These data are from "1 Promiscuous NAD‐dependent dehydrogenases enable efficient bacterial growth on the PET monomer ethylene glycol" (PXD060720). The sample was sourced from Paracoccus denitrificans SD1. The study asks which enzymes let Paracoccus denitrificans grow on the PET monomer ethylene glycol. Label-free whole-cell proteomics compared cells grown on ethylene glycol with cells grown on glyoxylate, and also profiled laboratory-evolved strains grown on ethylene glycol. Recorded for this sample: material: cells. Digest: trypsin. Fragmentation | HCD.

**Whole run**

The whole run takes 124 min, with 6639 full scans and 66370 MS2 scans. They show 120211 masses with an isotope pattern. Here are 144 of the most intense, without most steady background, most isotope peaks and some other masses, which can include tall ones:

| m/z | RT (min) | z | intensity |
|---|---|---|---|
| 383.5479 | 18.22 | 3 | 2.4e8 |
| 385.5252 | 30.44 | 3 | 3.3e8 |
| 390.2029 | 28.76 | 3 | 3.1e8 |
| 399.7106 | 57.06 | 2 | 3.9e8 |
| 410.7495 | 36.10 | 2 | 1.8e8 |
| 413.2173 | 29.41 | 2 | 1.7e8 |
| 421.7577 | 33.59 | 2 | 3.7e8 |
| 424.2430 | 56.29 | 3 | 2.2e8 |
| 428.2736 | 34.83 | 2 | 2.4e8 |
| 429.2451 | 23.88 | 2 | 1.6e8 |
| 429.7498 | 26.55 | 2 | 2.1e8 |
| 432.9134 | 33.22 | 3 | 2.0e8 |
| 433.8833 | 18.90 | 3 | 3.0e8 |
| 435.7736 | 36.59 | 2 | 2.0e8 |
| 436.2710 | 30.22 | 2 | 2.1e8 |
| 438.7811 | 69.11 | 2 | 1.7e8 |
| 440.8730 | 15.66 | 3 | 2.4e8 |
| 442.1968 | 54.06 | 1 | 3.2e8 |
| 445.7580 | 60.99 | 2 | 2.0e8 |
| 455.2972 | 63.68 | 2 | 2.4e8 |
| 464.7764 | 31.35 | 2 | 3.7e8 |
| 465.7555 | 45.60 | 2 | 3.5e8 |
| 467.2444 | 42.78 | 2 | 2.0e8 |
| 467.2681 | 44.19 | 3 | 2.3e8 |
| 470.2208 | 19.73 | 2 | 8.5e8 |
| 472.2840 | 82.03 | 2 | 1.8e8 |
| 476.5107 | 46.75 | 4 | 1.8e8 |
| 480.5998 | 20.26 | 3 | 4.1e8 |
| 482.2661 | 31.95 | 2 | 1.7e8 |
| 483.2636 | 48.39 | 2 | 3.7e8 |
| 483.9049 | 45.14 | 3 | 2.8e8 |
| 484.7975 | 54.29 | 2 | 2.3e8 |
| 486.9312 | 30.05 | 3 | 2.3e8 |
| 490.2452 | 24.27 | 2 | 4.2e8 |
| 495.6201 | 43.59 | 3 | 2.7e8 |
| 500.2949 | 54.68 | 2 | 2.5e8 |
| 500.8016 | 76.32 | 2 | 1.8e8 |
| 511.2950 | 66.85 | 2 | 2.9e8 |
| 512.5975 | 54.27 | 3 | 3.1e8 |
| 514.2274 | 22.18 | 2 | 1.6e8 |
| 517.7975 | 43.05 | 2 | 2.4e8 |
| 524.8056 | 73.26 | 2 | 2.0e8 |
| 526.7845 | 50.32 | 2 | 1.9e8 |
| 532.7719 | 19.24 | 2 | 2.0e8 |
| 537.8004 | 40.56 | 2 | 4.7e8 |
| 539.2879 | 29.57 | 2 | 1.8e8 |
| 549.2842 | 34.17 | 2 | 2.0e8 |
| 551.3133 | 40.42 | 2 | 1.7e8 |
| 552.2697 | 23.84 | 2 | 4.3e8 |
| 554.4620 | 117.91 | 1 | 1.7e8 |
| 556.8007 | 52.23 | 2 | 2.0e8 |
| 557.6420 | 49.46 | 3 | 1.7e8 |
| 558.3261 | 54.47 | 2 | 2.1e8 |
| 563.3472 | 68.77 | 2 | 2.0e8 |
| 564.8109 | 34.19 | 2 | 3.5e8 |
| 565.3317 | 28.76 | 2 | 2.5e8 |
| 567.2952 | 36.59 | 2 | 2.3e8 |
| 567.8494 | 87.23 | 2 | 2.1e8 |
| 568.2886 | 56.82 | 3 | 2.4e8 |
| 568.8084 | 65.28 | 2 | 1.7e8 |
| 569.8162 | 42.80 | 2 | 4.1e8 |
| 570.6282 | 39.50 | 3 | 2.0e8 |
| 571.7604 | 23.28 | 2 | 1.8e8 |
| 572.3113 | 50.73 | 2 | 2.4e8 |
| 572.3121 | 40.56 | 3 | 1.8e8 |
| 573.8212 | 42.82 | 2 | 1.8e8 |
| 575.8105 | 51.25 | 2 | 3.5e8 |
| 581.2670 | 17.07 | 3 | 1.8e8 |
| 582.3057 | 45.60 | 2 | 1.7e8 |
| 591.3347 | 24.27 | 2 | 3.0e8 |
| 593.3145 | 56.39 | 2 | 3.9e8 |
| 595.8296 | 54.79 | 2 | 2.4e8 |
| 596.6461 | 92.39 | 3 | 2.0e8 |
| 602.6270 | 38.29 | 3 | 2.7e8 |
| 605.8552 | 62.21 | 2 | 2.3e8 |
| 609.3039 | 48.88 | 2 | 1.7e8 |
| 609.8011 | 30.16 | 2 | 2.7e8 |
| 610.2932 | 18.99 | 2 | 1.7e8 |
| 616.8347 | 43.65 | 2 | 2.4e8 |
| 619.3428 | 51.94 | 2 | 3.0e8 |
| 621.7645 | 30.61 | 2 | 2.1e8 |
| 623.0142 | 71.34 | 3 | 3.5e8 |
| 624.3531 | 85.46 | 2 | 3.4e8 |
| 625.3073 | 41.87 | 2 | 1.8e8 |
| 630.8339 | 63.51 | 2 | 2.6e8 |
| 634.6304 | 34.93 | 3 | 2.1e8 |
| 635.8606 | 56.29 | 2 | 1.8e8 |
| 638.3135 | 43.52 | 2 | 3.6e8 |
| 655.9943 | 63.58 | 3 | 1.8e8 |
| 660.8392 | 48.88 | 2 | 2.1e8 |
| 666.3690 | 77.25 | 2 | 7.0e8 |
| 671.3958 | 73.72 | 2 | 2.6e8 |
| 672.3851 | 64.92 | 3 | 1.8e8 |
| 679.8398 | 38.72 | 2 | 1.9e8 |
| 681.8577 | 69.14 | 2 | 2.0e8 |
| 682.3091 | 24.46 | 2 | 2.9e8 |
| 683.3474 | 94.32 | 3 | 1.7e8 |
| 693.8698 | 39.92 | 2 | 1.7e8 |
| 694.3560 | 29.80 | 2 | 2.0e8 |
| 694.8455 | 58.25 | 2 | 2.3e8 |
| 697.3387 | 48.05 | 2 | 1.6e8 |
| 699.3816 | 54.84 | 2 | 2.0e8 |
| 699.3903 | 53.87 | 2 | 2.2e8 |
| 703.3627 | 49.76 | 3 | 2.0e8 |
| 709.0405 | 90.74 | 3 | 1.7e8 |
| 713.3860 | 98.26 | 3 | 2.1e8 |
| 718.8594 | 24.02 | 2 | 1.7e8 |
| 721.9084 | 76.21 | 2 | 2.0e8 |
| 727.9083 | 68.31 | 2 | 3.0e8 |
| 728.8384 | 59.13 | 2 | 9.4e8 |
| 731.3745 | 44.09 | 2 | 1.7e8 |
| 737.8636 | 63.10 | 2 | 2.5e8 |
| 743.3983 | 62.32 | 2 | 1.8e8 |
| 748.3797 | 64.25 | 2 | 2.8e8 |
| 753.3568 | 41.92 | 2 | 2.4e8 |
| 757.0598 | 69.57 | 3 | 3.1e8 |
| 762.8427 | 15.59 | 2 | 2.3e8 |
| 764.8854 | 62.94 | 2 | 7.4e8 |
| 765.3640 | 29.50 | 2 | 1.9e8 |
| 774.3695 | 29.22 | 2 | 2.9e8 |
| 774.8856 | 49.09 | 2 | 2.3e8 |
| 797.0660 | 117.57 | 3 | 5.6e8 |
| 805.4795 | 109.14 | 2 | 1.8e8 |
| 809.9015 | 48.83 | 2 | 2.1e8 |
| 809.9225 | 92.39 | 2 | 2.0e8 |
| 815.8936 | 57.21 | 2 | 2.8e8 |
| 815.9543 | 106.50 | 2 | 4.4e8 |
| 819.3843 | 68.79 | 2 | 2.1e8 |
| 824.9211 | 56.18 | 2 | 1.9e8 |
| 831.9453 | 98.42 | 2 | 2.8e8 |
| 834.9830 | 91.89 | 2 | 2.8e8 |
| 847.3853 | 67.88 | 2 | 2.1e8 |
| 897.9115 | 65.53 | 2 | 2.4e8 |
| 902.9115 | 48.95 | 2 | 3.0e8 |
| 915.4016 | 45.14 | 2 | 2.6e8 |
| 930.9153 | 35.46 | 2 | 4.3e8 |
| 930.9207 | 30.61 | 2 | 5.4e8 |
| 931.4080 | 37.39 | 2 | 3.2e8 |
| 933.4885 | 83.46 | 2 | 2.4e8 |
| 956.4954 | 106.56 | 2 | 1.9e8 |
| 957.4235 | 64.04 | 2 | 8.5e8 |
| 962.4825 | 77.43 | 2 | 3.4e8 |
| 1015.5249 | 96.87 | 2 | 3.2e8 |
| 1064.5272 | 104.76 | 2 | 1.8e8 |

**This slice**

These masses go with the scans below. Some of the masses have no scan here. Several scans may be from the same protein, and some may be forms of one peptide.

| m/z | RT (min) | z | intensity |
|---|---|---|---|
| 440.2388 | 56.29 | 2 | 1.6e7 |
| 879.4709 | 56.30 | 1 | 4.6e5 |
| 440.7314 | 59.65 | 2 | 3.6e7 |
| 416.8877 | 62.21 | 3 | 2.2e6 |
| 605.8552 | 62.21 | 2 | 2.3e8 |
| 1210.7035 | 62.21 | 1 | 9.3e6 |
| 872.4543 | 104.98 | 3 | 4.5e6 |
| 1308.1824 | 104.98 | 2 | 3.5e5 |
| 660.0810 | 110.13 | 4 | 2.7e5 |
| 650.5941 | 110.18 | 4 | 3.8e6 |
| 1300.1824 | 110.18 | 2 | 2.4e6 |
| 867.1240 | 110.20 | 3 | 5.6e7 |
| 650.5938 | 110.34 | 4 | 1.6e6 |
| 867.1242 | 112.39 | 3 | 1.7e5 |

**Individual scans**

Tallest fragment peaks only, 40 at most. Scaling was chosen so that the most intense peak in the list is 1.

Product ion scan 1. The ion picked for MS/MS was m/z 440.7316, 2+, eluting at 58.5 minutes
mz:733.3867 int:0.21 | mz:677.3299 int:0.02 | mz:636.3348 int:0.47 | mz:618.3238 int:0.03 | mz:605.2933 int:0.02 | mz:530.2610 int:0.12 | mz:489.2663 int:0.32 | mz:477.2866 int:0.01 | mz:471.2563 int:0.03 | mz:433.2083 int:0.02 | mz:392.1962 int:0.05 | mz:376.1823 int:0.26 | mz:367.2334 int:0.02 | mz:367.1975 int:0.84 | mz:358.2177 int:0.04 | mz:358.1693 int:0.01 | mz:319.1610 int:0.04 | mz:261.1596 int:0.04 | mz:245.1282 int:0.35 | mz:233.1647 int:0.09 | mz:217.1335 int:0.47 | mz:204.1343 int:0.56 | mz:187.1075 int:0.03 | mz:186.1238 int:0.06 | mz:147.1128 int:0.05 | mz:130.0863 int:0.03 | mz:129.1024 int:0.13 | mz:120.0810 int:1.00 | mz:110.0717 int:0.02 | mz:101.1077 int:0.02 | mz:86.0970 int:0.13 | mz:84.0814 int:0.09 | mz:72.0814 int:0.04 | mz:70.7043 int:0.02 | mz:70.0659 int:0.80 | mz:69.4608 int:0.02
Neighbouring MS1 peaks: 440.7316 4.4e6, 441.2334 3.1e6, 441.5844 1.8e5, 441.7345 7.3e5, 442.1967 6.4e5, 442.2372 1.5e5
Explained peaks:
147.1128: y1
204.1343: y2
319.1610: y3
376.1823: y4
489.2663: y5
636.3348: y6
733.3867: y7
367.1975: y7 2+
245.1282: b2
392.1962: b3
677.3299: b6
129.1024: y1-H2O
130.0863: y1-NH3
186.1238: y2-H2O
187.1075: y2-NH3
358.1693: y4-H2O
217.1335: a2
233.1647: int(FI-CO)
261.1596: int(FI)
433.2083: int(FIGN(deam))
530.2610: int(PFIGN(deam))
70.0659: Imm-P
84.0814: Imm-K-NH3
86.0970: Imm-L/I
101.1077: Imm-K
120.0810: Imm-F
Interpretation: FPFIGN(deam)GK (99%)
From: Dihydrolipoyl dehydrogenase (Pden_0611, A1AZM9)

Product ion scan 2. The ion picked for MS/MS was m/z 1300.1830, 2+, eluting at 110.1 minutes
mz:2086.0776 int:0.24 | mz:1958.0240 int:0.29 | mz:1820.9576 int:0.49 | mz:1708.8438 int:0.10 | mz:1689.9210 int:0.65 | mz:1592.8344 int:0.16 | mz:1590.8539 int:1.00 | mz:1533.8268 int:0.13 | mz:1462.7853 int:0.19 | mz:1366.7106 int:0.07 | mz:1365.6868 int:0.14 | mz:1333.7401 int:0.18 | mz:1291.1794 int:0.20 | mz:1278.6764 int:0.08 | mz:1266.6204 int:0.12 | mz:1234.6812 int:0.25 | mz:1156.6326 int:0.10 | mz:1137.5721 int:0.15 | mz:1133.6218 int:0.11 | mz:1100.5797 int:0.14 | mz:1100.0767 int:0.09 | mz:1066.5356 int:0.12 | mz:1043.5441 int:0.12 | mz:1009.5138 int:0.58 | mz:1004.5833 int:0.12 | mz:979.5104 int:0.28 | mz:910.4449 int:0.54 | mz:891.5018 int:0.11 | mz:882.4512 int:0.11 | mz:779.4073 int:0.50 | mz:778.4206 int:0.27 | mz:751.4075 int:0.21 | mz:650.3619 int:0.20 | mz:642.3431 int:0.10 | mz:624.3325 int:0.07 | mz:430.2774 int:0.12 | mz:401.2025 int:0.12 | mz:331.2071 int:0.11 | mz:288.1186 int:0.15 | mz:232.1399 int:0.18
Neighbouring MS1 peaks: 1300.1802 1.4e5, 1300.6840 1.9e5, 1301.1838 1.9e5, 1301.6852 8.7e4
Explained peaks:
232.1399: y2
331.2071: y3
430.2774: y4
650.3619: y6
778.4206: y7
891.5018: y8
1004.5833: y9
1133.6218: y10
1234.6812: y11
1333.7401: y12
1462.7853: y13
1533.8268: y14
1590.8539: y15
1689.9210: y16
1820.9576: y17
1958.0240: y18
979.5104: y18 2+
2086.0776: y20
1043.5441: y20 2+
1100.0767: y21 2+
1156.6326: y22 2+
288.1186: b3
401.2025: b4
642.3431: b7
779.4073: b8
910.4449: b9
1009.5138: b10
1066.5356: b11
1137.5721: b12
1266.6204: b13
1365.6868: b14
1708.8438: b17
624.3325: b7-H2O
751.4075: a8
882.4512: a9
1291.1794: precursor-H2O 2+
1100.5797: y21 2+ isotope
Interpretation: TGELLGAHMVGAEVTELIQGYVVGR (99%)
From: Dihydrolipoyl dehydrogenase (Pden_0611, A1AZM9)

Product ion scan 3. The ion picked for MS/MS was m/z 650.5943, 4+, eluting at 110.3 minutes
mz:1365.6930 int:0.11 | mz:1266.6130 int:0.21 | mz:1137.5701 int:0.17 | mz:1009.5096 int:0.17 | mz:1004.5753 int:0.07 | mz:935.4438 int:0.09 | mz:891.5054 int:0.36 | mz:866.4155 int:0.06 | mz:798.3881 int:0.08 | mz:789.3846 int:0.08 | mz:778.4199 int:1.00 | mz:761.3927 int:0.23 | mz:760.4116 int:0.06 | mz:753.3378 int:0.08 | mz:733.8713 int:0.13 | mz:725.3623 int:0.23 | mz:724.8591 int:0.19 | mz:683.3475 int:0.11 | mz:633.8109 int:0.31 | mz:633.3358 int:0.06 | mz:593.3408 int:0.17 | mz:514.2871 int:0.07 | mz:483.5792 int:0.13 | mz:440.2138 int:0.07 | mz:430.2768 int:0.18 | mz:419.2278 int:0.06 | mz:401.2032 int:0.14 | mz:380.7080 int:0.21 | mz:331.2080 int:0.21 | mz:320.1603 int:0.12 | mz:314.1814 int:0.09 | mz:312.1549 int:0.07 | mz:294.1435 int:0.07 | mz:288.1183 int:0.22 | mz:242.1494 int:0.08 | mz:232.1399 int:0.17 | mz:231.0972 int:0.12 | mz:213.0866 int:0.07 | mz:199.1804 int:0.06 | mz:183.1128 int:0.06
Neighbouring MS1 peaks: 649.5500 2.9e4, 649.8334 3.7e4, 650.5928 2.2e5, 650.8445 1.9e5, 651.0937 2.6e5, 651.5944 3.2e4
The same neutral mass as scan 2, in a different charge state and at about the same time. The peaks in common include scan 2's b12, b13, b14, y2, y3, y4, y7 and y8.
Explained peaks:
232.1399: y2
331.2080: y3
430.2768: y4
593.3408: y5
778.4199: y7
891.5054: y8
288.1183: b3
401.2032: b4
514.2871: b5
1009.5096: b10
1137.5701: b12
1266.6130: b13
633.8109: b13 2+
1365.6930: b14
683.3475: b14 2+
733.8713: b15 2+
798.3881: b16 2+
314.1814: y3-NH3
633.3358: y6-NH3
761.3927: b8-H2O
724.8591: b15-H2O 2+
789.3846: b16-H2O 2+
213.0866: int(TE-H2O)
231.0972: int(TE)
242.1494: int(IQ)
320.1603: int(GYV)
419.2278: int(GYVV)
725.3623: b15-H2O 2+ isotope
Interpretation: TGELLGAHMVGAEVTELIQGYVVGR (98%)
From: Dihydrolipoyl dehydrogenase (Pden_0611, A1AZM9)

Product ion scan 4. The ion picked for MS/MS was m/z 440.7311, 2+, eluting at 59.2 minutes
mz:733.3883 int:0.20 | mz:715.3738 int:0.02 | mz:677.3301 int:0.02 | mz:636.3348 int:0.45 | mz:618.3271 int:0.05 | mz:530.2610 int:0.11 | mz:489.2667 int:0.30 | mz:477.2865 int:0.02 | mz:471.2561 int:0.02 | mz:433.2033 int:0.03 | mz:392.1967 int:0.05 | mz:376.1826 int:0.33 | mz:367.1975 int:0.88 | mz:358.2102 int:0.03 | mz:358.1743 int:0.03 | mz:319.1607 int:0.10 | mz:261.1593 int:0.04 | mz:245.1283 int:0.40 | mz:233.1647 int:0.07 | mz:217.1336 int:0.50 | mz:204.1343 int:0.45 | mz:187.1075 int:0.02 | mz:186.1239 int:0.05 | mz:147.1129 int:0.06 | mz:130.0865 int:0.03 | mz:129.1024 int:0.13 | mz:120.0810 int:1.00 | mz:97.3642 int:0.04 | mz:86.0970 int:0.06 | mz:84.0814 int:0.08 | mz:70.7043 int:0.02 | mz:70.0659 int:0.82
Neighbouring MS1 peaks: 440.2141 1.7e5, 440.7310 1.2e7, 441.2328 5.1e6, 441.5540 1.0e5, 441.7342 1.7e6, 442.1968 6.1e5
Same precursor as scan 1. Shared peaks include that scan's y1, y2, y3, y4, y5, y6, y7 and y7 2+.
Explained peaks:
147.1129: y1
204.1343: y2
319.1607: y3
376.1826: y4
489.2667: y5
636.3348: y6
733.3883: y7
367.1975: y7 2+
245.1283: b2
392.1967: b3
677.3301: b6
129.1024: y1-H2O
130.0865: y1-NH3
186.1239: y2-H2O
187.1075: y2-NH3
358.1743: y4-H2O
217.1336: a2
233.1647: int(FI-CO)
261.1593: int(FI)
358.2102: int(PFI)
530.2610: int(PFIGN(deam))
70.0659: Imm-P
84.0814: Imm-K-NH3
86.0970: Imm-L/I
120.0810: Imm-F
Interpretation: FPFIGN(deam)GK (99%)
From: Dihydrolipoyl dehydrogenase (Pden_0611, A1AZM9)

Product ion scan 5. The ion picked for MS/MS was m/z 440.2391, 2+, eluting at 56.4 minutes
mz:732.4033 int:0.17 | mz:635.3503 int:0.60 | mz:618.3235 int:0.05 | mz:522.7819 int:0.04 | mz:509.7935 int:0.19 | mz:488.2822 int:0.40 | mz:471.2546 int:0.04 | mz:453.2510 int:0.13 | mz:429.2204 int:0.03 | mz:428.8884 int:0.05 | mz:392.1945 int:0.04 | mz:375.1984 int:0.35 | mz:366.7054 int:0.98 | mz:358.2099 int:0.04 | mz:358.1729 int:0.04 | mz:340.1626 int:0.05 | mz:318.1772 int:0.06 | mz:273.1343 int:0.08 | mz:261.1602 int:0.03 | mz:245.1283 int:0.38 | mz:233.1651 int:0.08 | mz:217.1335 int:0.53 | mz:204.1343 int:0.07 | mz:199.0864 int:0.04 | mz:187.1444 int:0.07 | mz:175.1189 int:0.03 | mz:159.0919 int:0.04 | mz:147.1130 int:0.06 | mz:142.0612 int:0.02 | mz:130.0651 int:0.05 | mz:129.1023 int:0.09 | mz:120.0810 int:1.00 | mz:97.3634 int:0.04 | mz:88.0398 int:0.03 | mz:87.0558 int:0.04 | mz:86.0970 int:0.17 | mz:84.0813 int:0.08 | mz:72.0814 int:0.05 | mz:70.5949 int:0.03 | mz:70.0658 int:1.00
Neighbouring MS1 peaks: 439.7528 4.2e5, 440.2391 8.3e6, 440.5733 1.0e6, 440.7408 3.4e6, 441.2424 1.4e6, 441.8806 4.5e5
Relative to scan 4, the neutral mass is about 0.98 Da lighter. Shared peaks include that scan's b2, b3, y1 and y2. Shifted by that mass: scan 4's y3 to 318.1772, y4 to 375.1984, y5 to 488.2822, y6 to 635.3503, y7 to 732.4033.
Explained peaks:
147.1130: y1
204.1343: y2
318.1772: y3
375.1984: y4
488.2822: y5
635.3503: y6
732.4033: y7
366.7054: y7 2+
245.1283: b2
392.1945: b3
129.1023: y1-H2O
358.1729: y4-NH3
471.2546: y5-NH3
618.3235: y6-NH3
217.1335: a2
233.1651: int(FI-CO)
261.1602: int(FI)
358.2099: int(PFI)
70.0658: Imm-P
84.0813: Imm-K-NH3
86.0970: Imm-L/I
87.0558: Imm-N
120.0810: Imm-F
Interpretation: FPFIGNGK (99%)
From: Dihydrolipoyl dehydrogenase (Pden_0611, A1AZM9)

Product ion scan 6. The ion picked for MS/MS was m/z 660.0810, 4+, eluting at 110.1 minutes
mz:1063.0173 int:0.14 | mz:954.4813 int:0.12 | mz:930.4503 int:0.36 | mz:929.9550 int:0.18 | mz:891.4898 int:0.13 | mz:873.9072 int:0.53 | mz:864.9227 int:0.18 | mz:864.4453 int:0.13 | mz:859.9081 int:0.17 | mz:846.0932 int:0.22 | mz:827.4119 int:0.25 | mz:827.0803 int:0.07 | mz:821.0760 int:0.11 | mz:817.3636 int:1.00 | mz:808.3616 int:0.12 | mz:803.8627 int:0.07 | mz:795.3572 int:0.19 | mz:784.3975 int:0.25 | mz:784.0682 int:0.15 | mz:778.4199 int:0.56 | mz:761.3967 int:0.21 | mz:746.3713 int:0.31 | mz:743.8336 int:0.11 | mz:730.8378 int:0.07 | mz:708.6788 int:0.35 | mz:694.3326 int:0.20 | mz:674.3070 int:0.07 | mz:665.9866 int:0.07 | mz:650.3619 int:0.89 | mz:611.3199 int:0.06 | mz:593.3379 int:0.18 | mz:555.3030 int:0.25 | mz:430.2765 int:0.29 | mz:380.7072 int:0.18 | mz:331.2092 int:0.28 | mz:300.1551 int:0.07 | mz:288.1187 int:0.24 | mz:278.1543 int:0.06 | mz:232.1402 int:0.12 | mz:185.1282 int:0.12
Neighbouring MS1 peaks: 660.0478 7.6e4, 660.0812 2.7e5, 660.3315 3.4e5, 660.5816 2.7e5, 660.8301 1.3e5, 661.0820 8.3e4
Compared with scan 2, the neutral mass is about 37.94 Da heavier. Recurring here: scan 2's b3, y2, y3, y4, y6 and y7.
Explained peaks:
232.1402: y2
331.2092: y3
430.2765: y4
593.3379: y5
650.3619: y6
778.4199: y7
929.9550: y17 2+
665.9866: y18 3+
708.6788: y20 3+
746.3713: y21 3+
784.0682: y22 3+
827.0803: y23 3+
846.0932: y24 3+
288.1187: b3
817.3636: b16 2+
873.9072: b17 2+
930.4503: b18 2+
761.3967: b8-H2O
743.8336: b15-H2O 2+
808.3616: b16-H2O 2+
300.1551: int(GEL)
784.3975: y22 3+ isotope
Interpretation: TGELLGAHMVGAEVTELIQGYVVGR with a calcium ion in place of two protons (+37.947 Da); the site is not settled (90%)
From: Dihydrolipoyl dehydrogenase (Pden_0611, A1AZM9)

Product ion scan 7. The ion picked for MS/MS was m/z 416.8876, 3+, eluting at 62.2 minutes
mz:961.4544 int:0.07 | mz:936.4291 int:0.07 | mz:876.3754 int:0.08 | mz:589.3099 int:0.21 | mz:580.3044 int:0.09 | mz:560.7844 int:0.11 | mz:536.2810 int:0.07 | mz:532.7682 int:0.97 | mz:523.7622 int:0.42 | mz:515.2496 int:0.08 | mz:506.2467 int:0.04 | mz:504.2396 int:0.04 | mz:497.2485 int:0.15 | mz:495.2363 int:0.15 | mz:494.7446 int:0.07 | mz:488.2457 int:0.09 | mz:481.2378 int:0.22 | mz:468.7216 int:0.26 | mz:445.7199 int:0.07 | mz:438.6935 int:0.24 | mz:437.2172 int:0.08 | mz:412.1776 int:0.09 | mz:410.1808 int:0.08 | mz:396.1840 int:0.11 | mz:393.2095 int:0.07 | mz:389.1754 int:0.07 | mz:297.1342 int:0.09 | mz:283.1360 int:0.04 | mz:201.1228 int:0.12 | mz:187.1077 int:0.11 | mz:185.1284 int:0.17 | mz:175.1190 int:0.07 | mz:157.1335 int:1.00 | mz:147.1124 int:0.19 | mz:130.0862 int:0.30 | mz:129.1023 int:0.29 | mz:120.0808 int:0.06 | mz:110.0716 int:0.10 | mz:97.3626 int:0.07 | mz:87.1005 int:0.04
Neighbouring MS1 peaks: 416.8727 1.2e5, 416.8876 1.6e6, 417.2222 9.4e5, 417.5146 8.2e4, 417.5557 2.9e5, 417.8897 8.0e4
Explained peaks:
147.1124: y1
497.2485: y9 2+
532.7682: y10 2+
589.3099: y11 2+
393.2095: y11 3+
185.1284: b2
876.3754: b9
129.1023: y1-H2O
130.0862: y1-NH3
488.2457: y9-H2O 2+
523.7622: y10-H2O 2+
580.3044: y11-H2O 2+
157.1335: a2
Interpretation: AIALGEPEGLIK with a calcium ion in place of two protons (+37.947 Da); the site is not settled (40%)
From: Dihydrolipoyl dehydrogenase (Pden_0611, A1AZM9), if the peptide is right

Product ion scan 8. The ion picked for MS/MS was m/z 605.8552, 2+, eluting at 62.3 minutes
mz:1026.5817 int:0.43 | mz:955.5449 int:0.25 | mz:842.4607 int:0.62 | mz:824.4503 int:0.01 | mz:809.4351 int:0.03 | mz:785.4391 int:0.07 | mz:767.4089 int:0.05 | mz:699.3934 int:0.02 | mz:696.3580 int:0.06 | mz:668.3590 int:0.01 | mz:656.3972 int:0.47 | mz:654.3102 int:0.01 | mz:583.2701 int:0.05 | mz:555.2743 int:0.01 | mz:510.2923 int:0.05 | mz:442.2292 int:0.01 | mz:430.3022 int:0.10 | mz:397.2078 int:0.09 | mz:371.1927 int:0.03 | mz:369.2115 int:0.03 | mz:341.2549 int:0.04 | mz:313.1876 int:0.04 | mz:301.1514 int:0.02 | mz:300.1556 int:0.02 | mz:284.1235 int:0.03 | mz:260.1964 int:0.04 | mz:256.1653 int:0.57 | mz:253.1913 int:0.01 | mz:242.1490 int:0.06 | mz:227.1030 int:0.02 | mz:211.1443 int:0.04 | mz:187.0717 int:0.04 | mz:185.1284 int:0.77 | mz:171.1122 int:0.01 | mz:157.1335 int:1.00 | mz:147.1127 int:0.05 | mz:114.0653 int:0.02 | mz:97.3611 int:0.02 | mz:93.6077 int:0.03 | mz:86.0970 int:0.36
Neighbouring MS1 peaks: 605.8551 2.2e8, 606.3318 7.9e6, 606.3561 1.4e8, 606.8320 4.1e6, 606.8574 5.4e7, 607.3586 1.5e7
Explained peaks:
147.1127: y1
260.1964: y2
430.3022: y4
656.3972: y6
785.4391: y7
842.4607: y8
955.5449: y9
1026.5817: y10
185.1284: b2
256.1653: b3
824.4503: y8-H2O
157.1335: a2
171.1122: int(LG)
187.0717: int(GE)
227.1030: int(EP)
242.1490: int(ALG)
284.1235: int(GEP)
300.1556: int(LGE)
371.1927: int(ALGE)
397.2078: int(LGEP)
510.2923: int(PEGLI)
86.0970: Imm-L/I
Interpretation: AIALGEPEGLIK (99%)
From: Dihydrolipoyl dehydrogenase (Pden_0611, A1AZM9)

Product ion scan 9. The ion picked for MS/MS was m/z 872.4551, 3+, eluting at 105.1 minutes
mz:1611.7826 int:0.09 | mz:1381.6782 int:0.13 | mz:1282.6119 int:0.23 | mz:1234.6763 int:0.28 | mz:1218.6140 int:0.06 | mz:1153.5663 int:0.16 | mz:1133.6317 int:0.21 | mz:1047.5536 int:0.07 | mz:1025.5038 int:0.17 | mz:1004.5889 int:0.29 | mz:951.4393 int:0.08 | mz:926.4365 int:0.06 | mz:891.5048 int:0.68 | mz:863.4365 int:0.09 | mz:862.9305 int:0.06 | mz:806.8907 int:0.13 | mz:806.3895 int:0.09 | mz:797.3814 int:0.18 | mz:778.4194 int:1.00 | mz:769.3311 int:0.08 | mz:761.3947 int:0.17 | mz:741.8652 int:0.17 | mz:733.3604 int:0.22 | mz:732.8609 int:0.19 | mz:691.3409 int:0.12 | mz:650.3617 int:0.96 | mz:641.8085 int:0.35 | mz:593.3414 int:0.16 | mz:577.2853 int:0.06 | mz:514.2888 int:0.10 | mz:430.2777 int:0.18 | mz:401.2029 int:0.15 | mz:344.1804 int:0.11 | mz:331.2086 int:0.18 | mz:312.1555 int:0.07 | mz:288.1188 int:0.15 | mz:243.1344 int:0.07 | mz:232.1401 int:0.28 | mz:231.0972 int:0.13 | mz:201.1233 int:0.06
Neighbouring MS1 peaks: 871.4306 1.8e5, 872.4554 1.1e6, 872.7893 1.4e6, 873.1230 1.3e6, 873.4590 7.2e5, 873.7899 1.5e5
Compared with scan 2, this peptide measures about 15.99 Da heavier. Recurring here: scan 2's y3, y4, y6, y7, y8, y9, y10 and y11. Shifted by that mass: scan 2's b9 to 926.4365, b10 to 1025.5038, b12 to 1153.5663, b13 to 1282.6119, b14 to 1381.6782.
Explained peaks:
232.1401: y2
331.2086: y3
430.2777: y4
593.3414: y5
650.3617: y6
778.4194: y7
891.5048: y8
1004.5889: y9
1133.6317: y10
1234.6763: y11
288.1188: b3
401.2029: b4
514.2888: b5
926.4365: b9
1025.5038: b10
1153.5663: b12
577.2853: b12 2+
1282.6119: b13
641.8085: b13 2+
1381.6782: b14
691.3409: b14 2+
741.8652: b15 2+
806.3895: b16 2+
862.9305: b17 2+
761.3947: b8-H2O
1218.6140: b13-CH4SO
732.8609: b15-H2O 2+
797.3814: b16-H2O 2+
201.1233: int(VT)
231.0972: int(TE)
243.1344: int(EL)
344.1804: int(TEL)
733.3604: b15-H2O 2+ isotope
806.8907: b16 2+ isotope
863.4365: b17 2+ isotope
Interpretation: TGELLGAHM(ox)VGAEVTELIQGYVVGR (98%)
From: Dihydrolipoyl dehydrogenase (Pden_0611, A1AZM9)

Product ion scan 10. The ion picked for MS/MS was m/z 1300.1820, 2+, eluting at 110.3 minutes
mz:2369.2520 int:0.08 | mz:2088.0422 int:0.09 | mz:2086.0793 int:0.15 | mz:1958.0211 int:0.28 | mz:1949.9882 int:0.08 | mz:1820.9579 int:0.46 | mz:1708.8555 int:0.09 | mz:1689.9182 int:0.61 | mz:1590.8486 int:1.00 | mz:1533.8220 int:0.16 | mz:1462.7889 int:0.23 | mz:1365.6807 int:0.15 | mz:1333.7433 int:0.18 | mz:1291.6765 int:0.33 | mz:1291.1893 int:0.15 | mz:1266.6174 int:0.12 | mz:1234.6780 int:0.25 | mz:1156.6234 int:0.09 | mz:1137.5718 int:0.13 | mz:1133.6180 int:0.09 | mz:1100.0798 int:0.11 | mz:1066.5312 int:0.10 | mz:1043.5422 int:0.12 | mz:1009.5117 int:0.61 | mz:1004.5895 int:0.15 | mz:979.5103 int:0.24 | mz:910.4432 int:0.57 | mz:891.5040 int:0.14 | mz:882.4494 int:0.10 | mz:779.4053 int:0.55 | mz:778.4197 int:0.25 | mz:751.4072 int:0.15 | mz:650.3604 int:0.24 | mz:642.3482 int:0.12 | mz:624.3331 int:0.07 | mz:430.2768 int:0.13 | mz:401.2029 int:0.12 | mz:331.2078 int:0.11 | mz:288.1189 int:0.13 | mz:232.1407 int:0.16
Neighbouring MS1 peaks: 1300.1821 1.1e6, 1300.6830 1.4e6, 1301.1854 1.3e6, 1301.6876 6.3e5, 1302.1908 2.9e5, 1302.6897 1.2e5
Same neutral mass as scan 3, at another charge and at about the same time. The peaks in common include scan 3's b12, b13, b14, y2, y3, y4, y7 and y8.
Explained peaks:
232.1407: y2
331.2078: y3
430.2768: y4
650.3604: y6
778.4197: y7
891.5040: y8
1004.5895: y9
1234.6780: y11
1333.7433: y12
1462.7889: y13
1533.8220: y14
1590.8486: y15
1689.9182: y16
1820.9579: y17
1958.0211: y18
979.5103: y18 2+
2086.0793: y20
1043.5422: y20 2+
1100.0798: y21 2+
1156.6234: y22 2+
288.1189: b3
401.2029: b4
642.3482: b7
779.4053: b8
910.4432: b9
1009.5117: b10
1066.5312: b11
1137.5718: b12
1266.6174: b13
1365.6807: b14
1708.8555: b17
1949.9882: b19
624.3331: b7-H2O
751.4072: a8
882.4494: a9
1291.6765: precursor-NH3 2+
Interpretation: TGELLGAHMVGAEVTELIQGYVVGR (99%)
From: Dihydrolipoyl dehydrogenase (Pden_0611, A1AZM9)

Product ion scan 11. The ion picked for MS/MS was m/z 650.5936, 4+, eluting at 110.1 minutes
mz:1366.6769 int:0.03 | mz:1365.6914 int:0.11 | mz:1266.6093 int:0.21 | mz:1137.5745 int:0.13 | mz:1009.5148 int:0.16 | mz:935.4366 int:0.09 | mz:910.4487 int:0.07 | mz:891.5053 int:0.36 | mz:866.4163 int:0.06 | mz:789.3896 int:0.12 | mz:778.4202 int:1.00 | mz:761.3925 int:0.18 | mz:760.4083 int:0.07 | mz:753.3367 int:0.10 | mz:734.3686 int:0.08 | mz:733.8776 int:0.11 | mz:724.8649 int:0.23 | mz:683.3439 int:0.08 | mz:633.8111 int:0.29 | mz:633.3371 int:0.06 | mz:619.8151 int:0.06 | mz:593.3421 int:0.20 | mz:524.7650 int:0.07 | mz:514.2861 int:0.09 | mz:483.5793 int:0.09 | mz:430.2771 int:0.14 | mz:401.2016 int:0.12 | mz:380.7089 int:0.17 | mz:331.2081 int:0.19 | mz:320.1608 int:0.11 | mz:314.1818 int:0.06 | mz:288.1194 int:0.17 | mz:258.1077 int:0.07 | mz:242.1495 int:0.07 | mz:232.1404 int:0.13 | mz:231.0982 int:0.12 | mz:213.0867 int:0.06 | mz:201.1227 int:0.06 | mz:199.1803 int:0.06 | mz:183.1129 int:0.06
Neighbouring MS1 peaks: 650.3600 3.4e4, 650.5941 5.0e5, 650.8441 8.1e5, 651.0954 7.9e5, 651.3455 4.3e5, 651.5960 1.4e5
The same precursor as scan 3 and at about the same time. The peaks in common include that scan's b14 2+, b15 2+, y2, y3, y4, y5, y7 and y8.
Explained peaks:
232.1404: y2
331.2081: y3
430.2771: y4
593.3421: y5
778.4202: y7
891.5053: y8
288.1194: b3
401.2016: b4
514.2861: b5
910.4487: b9
1009.5148: b10
1137.5745: b12
1266.6093: b13
633.8111: b13 2+
1365.6914: b14
683.3439: b14 2+
733.8776: b15 2+
314.1818: y3-NH3
633.3371: y6-NH3
761.3925: b8-H2O
524.7650: b11-H2O 2+
724.8649: b15-H2O 2+
789.3896: b16-H2O 2+
183.1129: int(VT-H2O)
201.1227: int(VT)
213.0867: int(TE-H2O)
231.0982: int(TE)
242.1495: int(IQ)
258.1077: int(GAE)
320.1608: int(GYV)
Interpretation: TGELLGAHMVGAEVTELIQGYVVGR (98%)
From: Dihydrolipoyl dehydrogenase (Pden_0611, A1AZM9)

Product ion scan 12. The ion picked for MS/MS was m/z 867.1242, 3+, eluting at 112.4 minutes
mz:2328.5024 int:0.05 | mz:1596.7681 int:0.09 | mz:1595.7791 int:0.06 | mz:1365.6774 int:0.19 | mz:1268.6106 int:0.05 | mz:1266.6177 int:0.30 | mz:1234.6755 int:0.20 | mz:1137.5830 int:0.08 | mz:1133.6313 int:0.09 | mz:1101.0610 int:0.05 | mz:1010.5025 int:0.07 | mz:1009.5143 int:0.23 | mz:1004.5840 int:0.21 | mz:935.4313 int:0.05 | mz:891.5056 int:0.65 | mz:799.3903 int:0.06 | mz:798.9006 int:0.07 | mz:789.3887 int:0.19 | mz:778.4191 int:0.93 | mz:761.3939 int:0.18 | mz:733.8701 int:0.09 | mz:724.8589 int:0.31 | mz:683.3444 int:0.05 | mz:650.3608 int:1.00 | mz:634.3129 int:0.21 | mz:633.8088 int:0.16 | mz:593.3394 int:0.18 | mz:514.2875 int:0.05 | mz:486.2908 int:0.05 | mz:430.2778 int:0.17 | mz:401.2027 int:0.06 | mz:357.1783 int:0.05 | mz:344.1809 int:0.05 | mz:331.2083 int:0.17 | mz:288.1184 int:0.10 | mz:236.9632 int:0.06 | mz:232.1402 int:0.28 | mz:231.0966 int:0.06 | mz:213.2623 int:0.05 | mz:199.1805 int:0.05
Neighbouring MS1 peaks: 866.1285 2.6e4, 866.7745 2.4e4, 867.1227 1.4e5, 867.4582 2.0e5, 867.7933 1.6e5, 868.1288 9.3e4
Same neutral mass as scan 2, in a different charge state, but 2 min later. The peaks in common include that scan's y3, y4, y6, y7, y8, y9, y10 and y11.
Explained peaks:
232.1402: y2
331.2083: y3
430.2778: y4
593.3394: y5
650.3608: y6
778.4191: y7
891.5056: y8
1004.5840: y9
1133.6313: y10
1234.6755: y11
288.1184: b3
401.2027: b4
514.2875: b5
1009.5143: b10
1137.5830: b12
1266.6177: b13
633.8088: b13 2+
1365.6774: b14
683.3444: b14 2+
733.8701: b15 2+
1595.7791: b16
761.3939: b8-H2O
724.8589: b15-H2O 2+
789.3887: b16-H2O 2+
486.2908: a5
231.0966: int(TE)
344.1809: int(TEL)
357.1783: int(VGAE)
634.3129: b13 2+ isotope
Interpretation: TGELLGAHMVGAEVTELIQGYVVGR (98%)
From: Dihydrolipoyl dehydrogenase (Pden_0611, A1AZM9)

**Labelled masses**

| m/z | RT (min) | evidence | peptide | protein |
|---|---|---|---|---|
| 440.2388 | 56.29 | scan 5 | FPFIGNGK | Dihydrolipoyl dehydrogenase (A1AZM9) |
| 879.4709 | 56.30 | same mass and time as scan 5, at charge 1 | FPFIGNGK | Dihydrolipoyl dehydrogenase (A1AZM9) |
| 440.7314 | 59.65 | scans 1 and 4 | FPFIGN(deam)GK | Dihydrolipoyl dehydrogenase (A1AZM9) |
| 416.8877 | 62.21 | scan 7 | AIALGEPEGLIK, carrying a calcium ion in place of two protons (+37.947 Da) at an undetermined site (only a guess) | Dihydrolipoyl dehydrogenase (A1AZM9), if the peptide is right |
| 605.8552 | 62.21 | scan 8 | AIALGEPEGLIK | Dihydrolipoyl dehydrogenase (A1AZM9) |
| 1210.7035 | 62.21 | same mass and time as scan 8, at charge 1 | AIALGEPEGLIK | Dihydrolipoyl dehydrogenase (A1AZM9) |
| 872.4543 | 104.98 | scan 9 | TGELLGAHM(ox)VGAEVTELIQGYVVGR | Dihydrolipoyl dehydrogenase (A1AZM9) |
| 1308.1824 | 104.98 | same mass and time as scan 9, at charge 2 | TGELLGAHM(ox)VGAEVTELIQGYVVGR | Dihydrolipoyl dehydrogenase (A1AZM9) |
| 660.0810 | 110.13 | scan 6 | TGELLGAHMVGAEVTELIQGYVVGR, carrying a calcium ion in place of two protons (+37.947 Da) at an undetermined site | Dihydrolipoyl dehydrogenase (A1AZM9) |
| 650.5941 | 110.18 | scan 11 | TGELLGAHMVGAEVTELIQGYVVGR | Dihydrolipoyl dehydrogenase (A1AZM9) |
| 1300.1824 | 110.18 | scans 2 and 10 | TGELLGAHMVGAEVTELIQGYVVGR | Dihydrolipoyl dehydrogenase (A1AZM9) |
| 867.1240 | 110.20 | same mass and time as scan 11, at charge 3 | TGELLGAHMVGAEVTELIQGYVVGR | Dihydrolipoyl dehydrogenase (A1AZM9) |
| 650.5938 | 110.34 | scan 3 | TGELLGAHMVGAEVTELIQGYVVGR | Dihydrolipoyl dehydrogenase (A1AZM9) |
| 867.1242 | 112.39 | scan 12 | TGELLGAHMVGAEVTELIQGYVVGR | Dihydrolipoyl dehydrogenase (A1AZM9) |

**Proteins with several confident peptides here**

- Scans 1, 2, 3, 4, 5, 6, 8, 9, 10, 11 and 12: 3 peptides of Dihydrolipoyl dehydrogenase (Pden_0611, A1AZM9). These scans cover residues 376-395 and 402-426 of its 463 residues. Scan 7 may belong here too.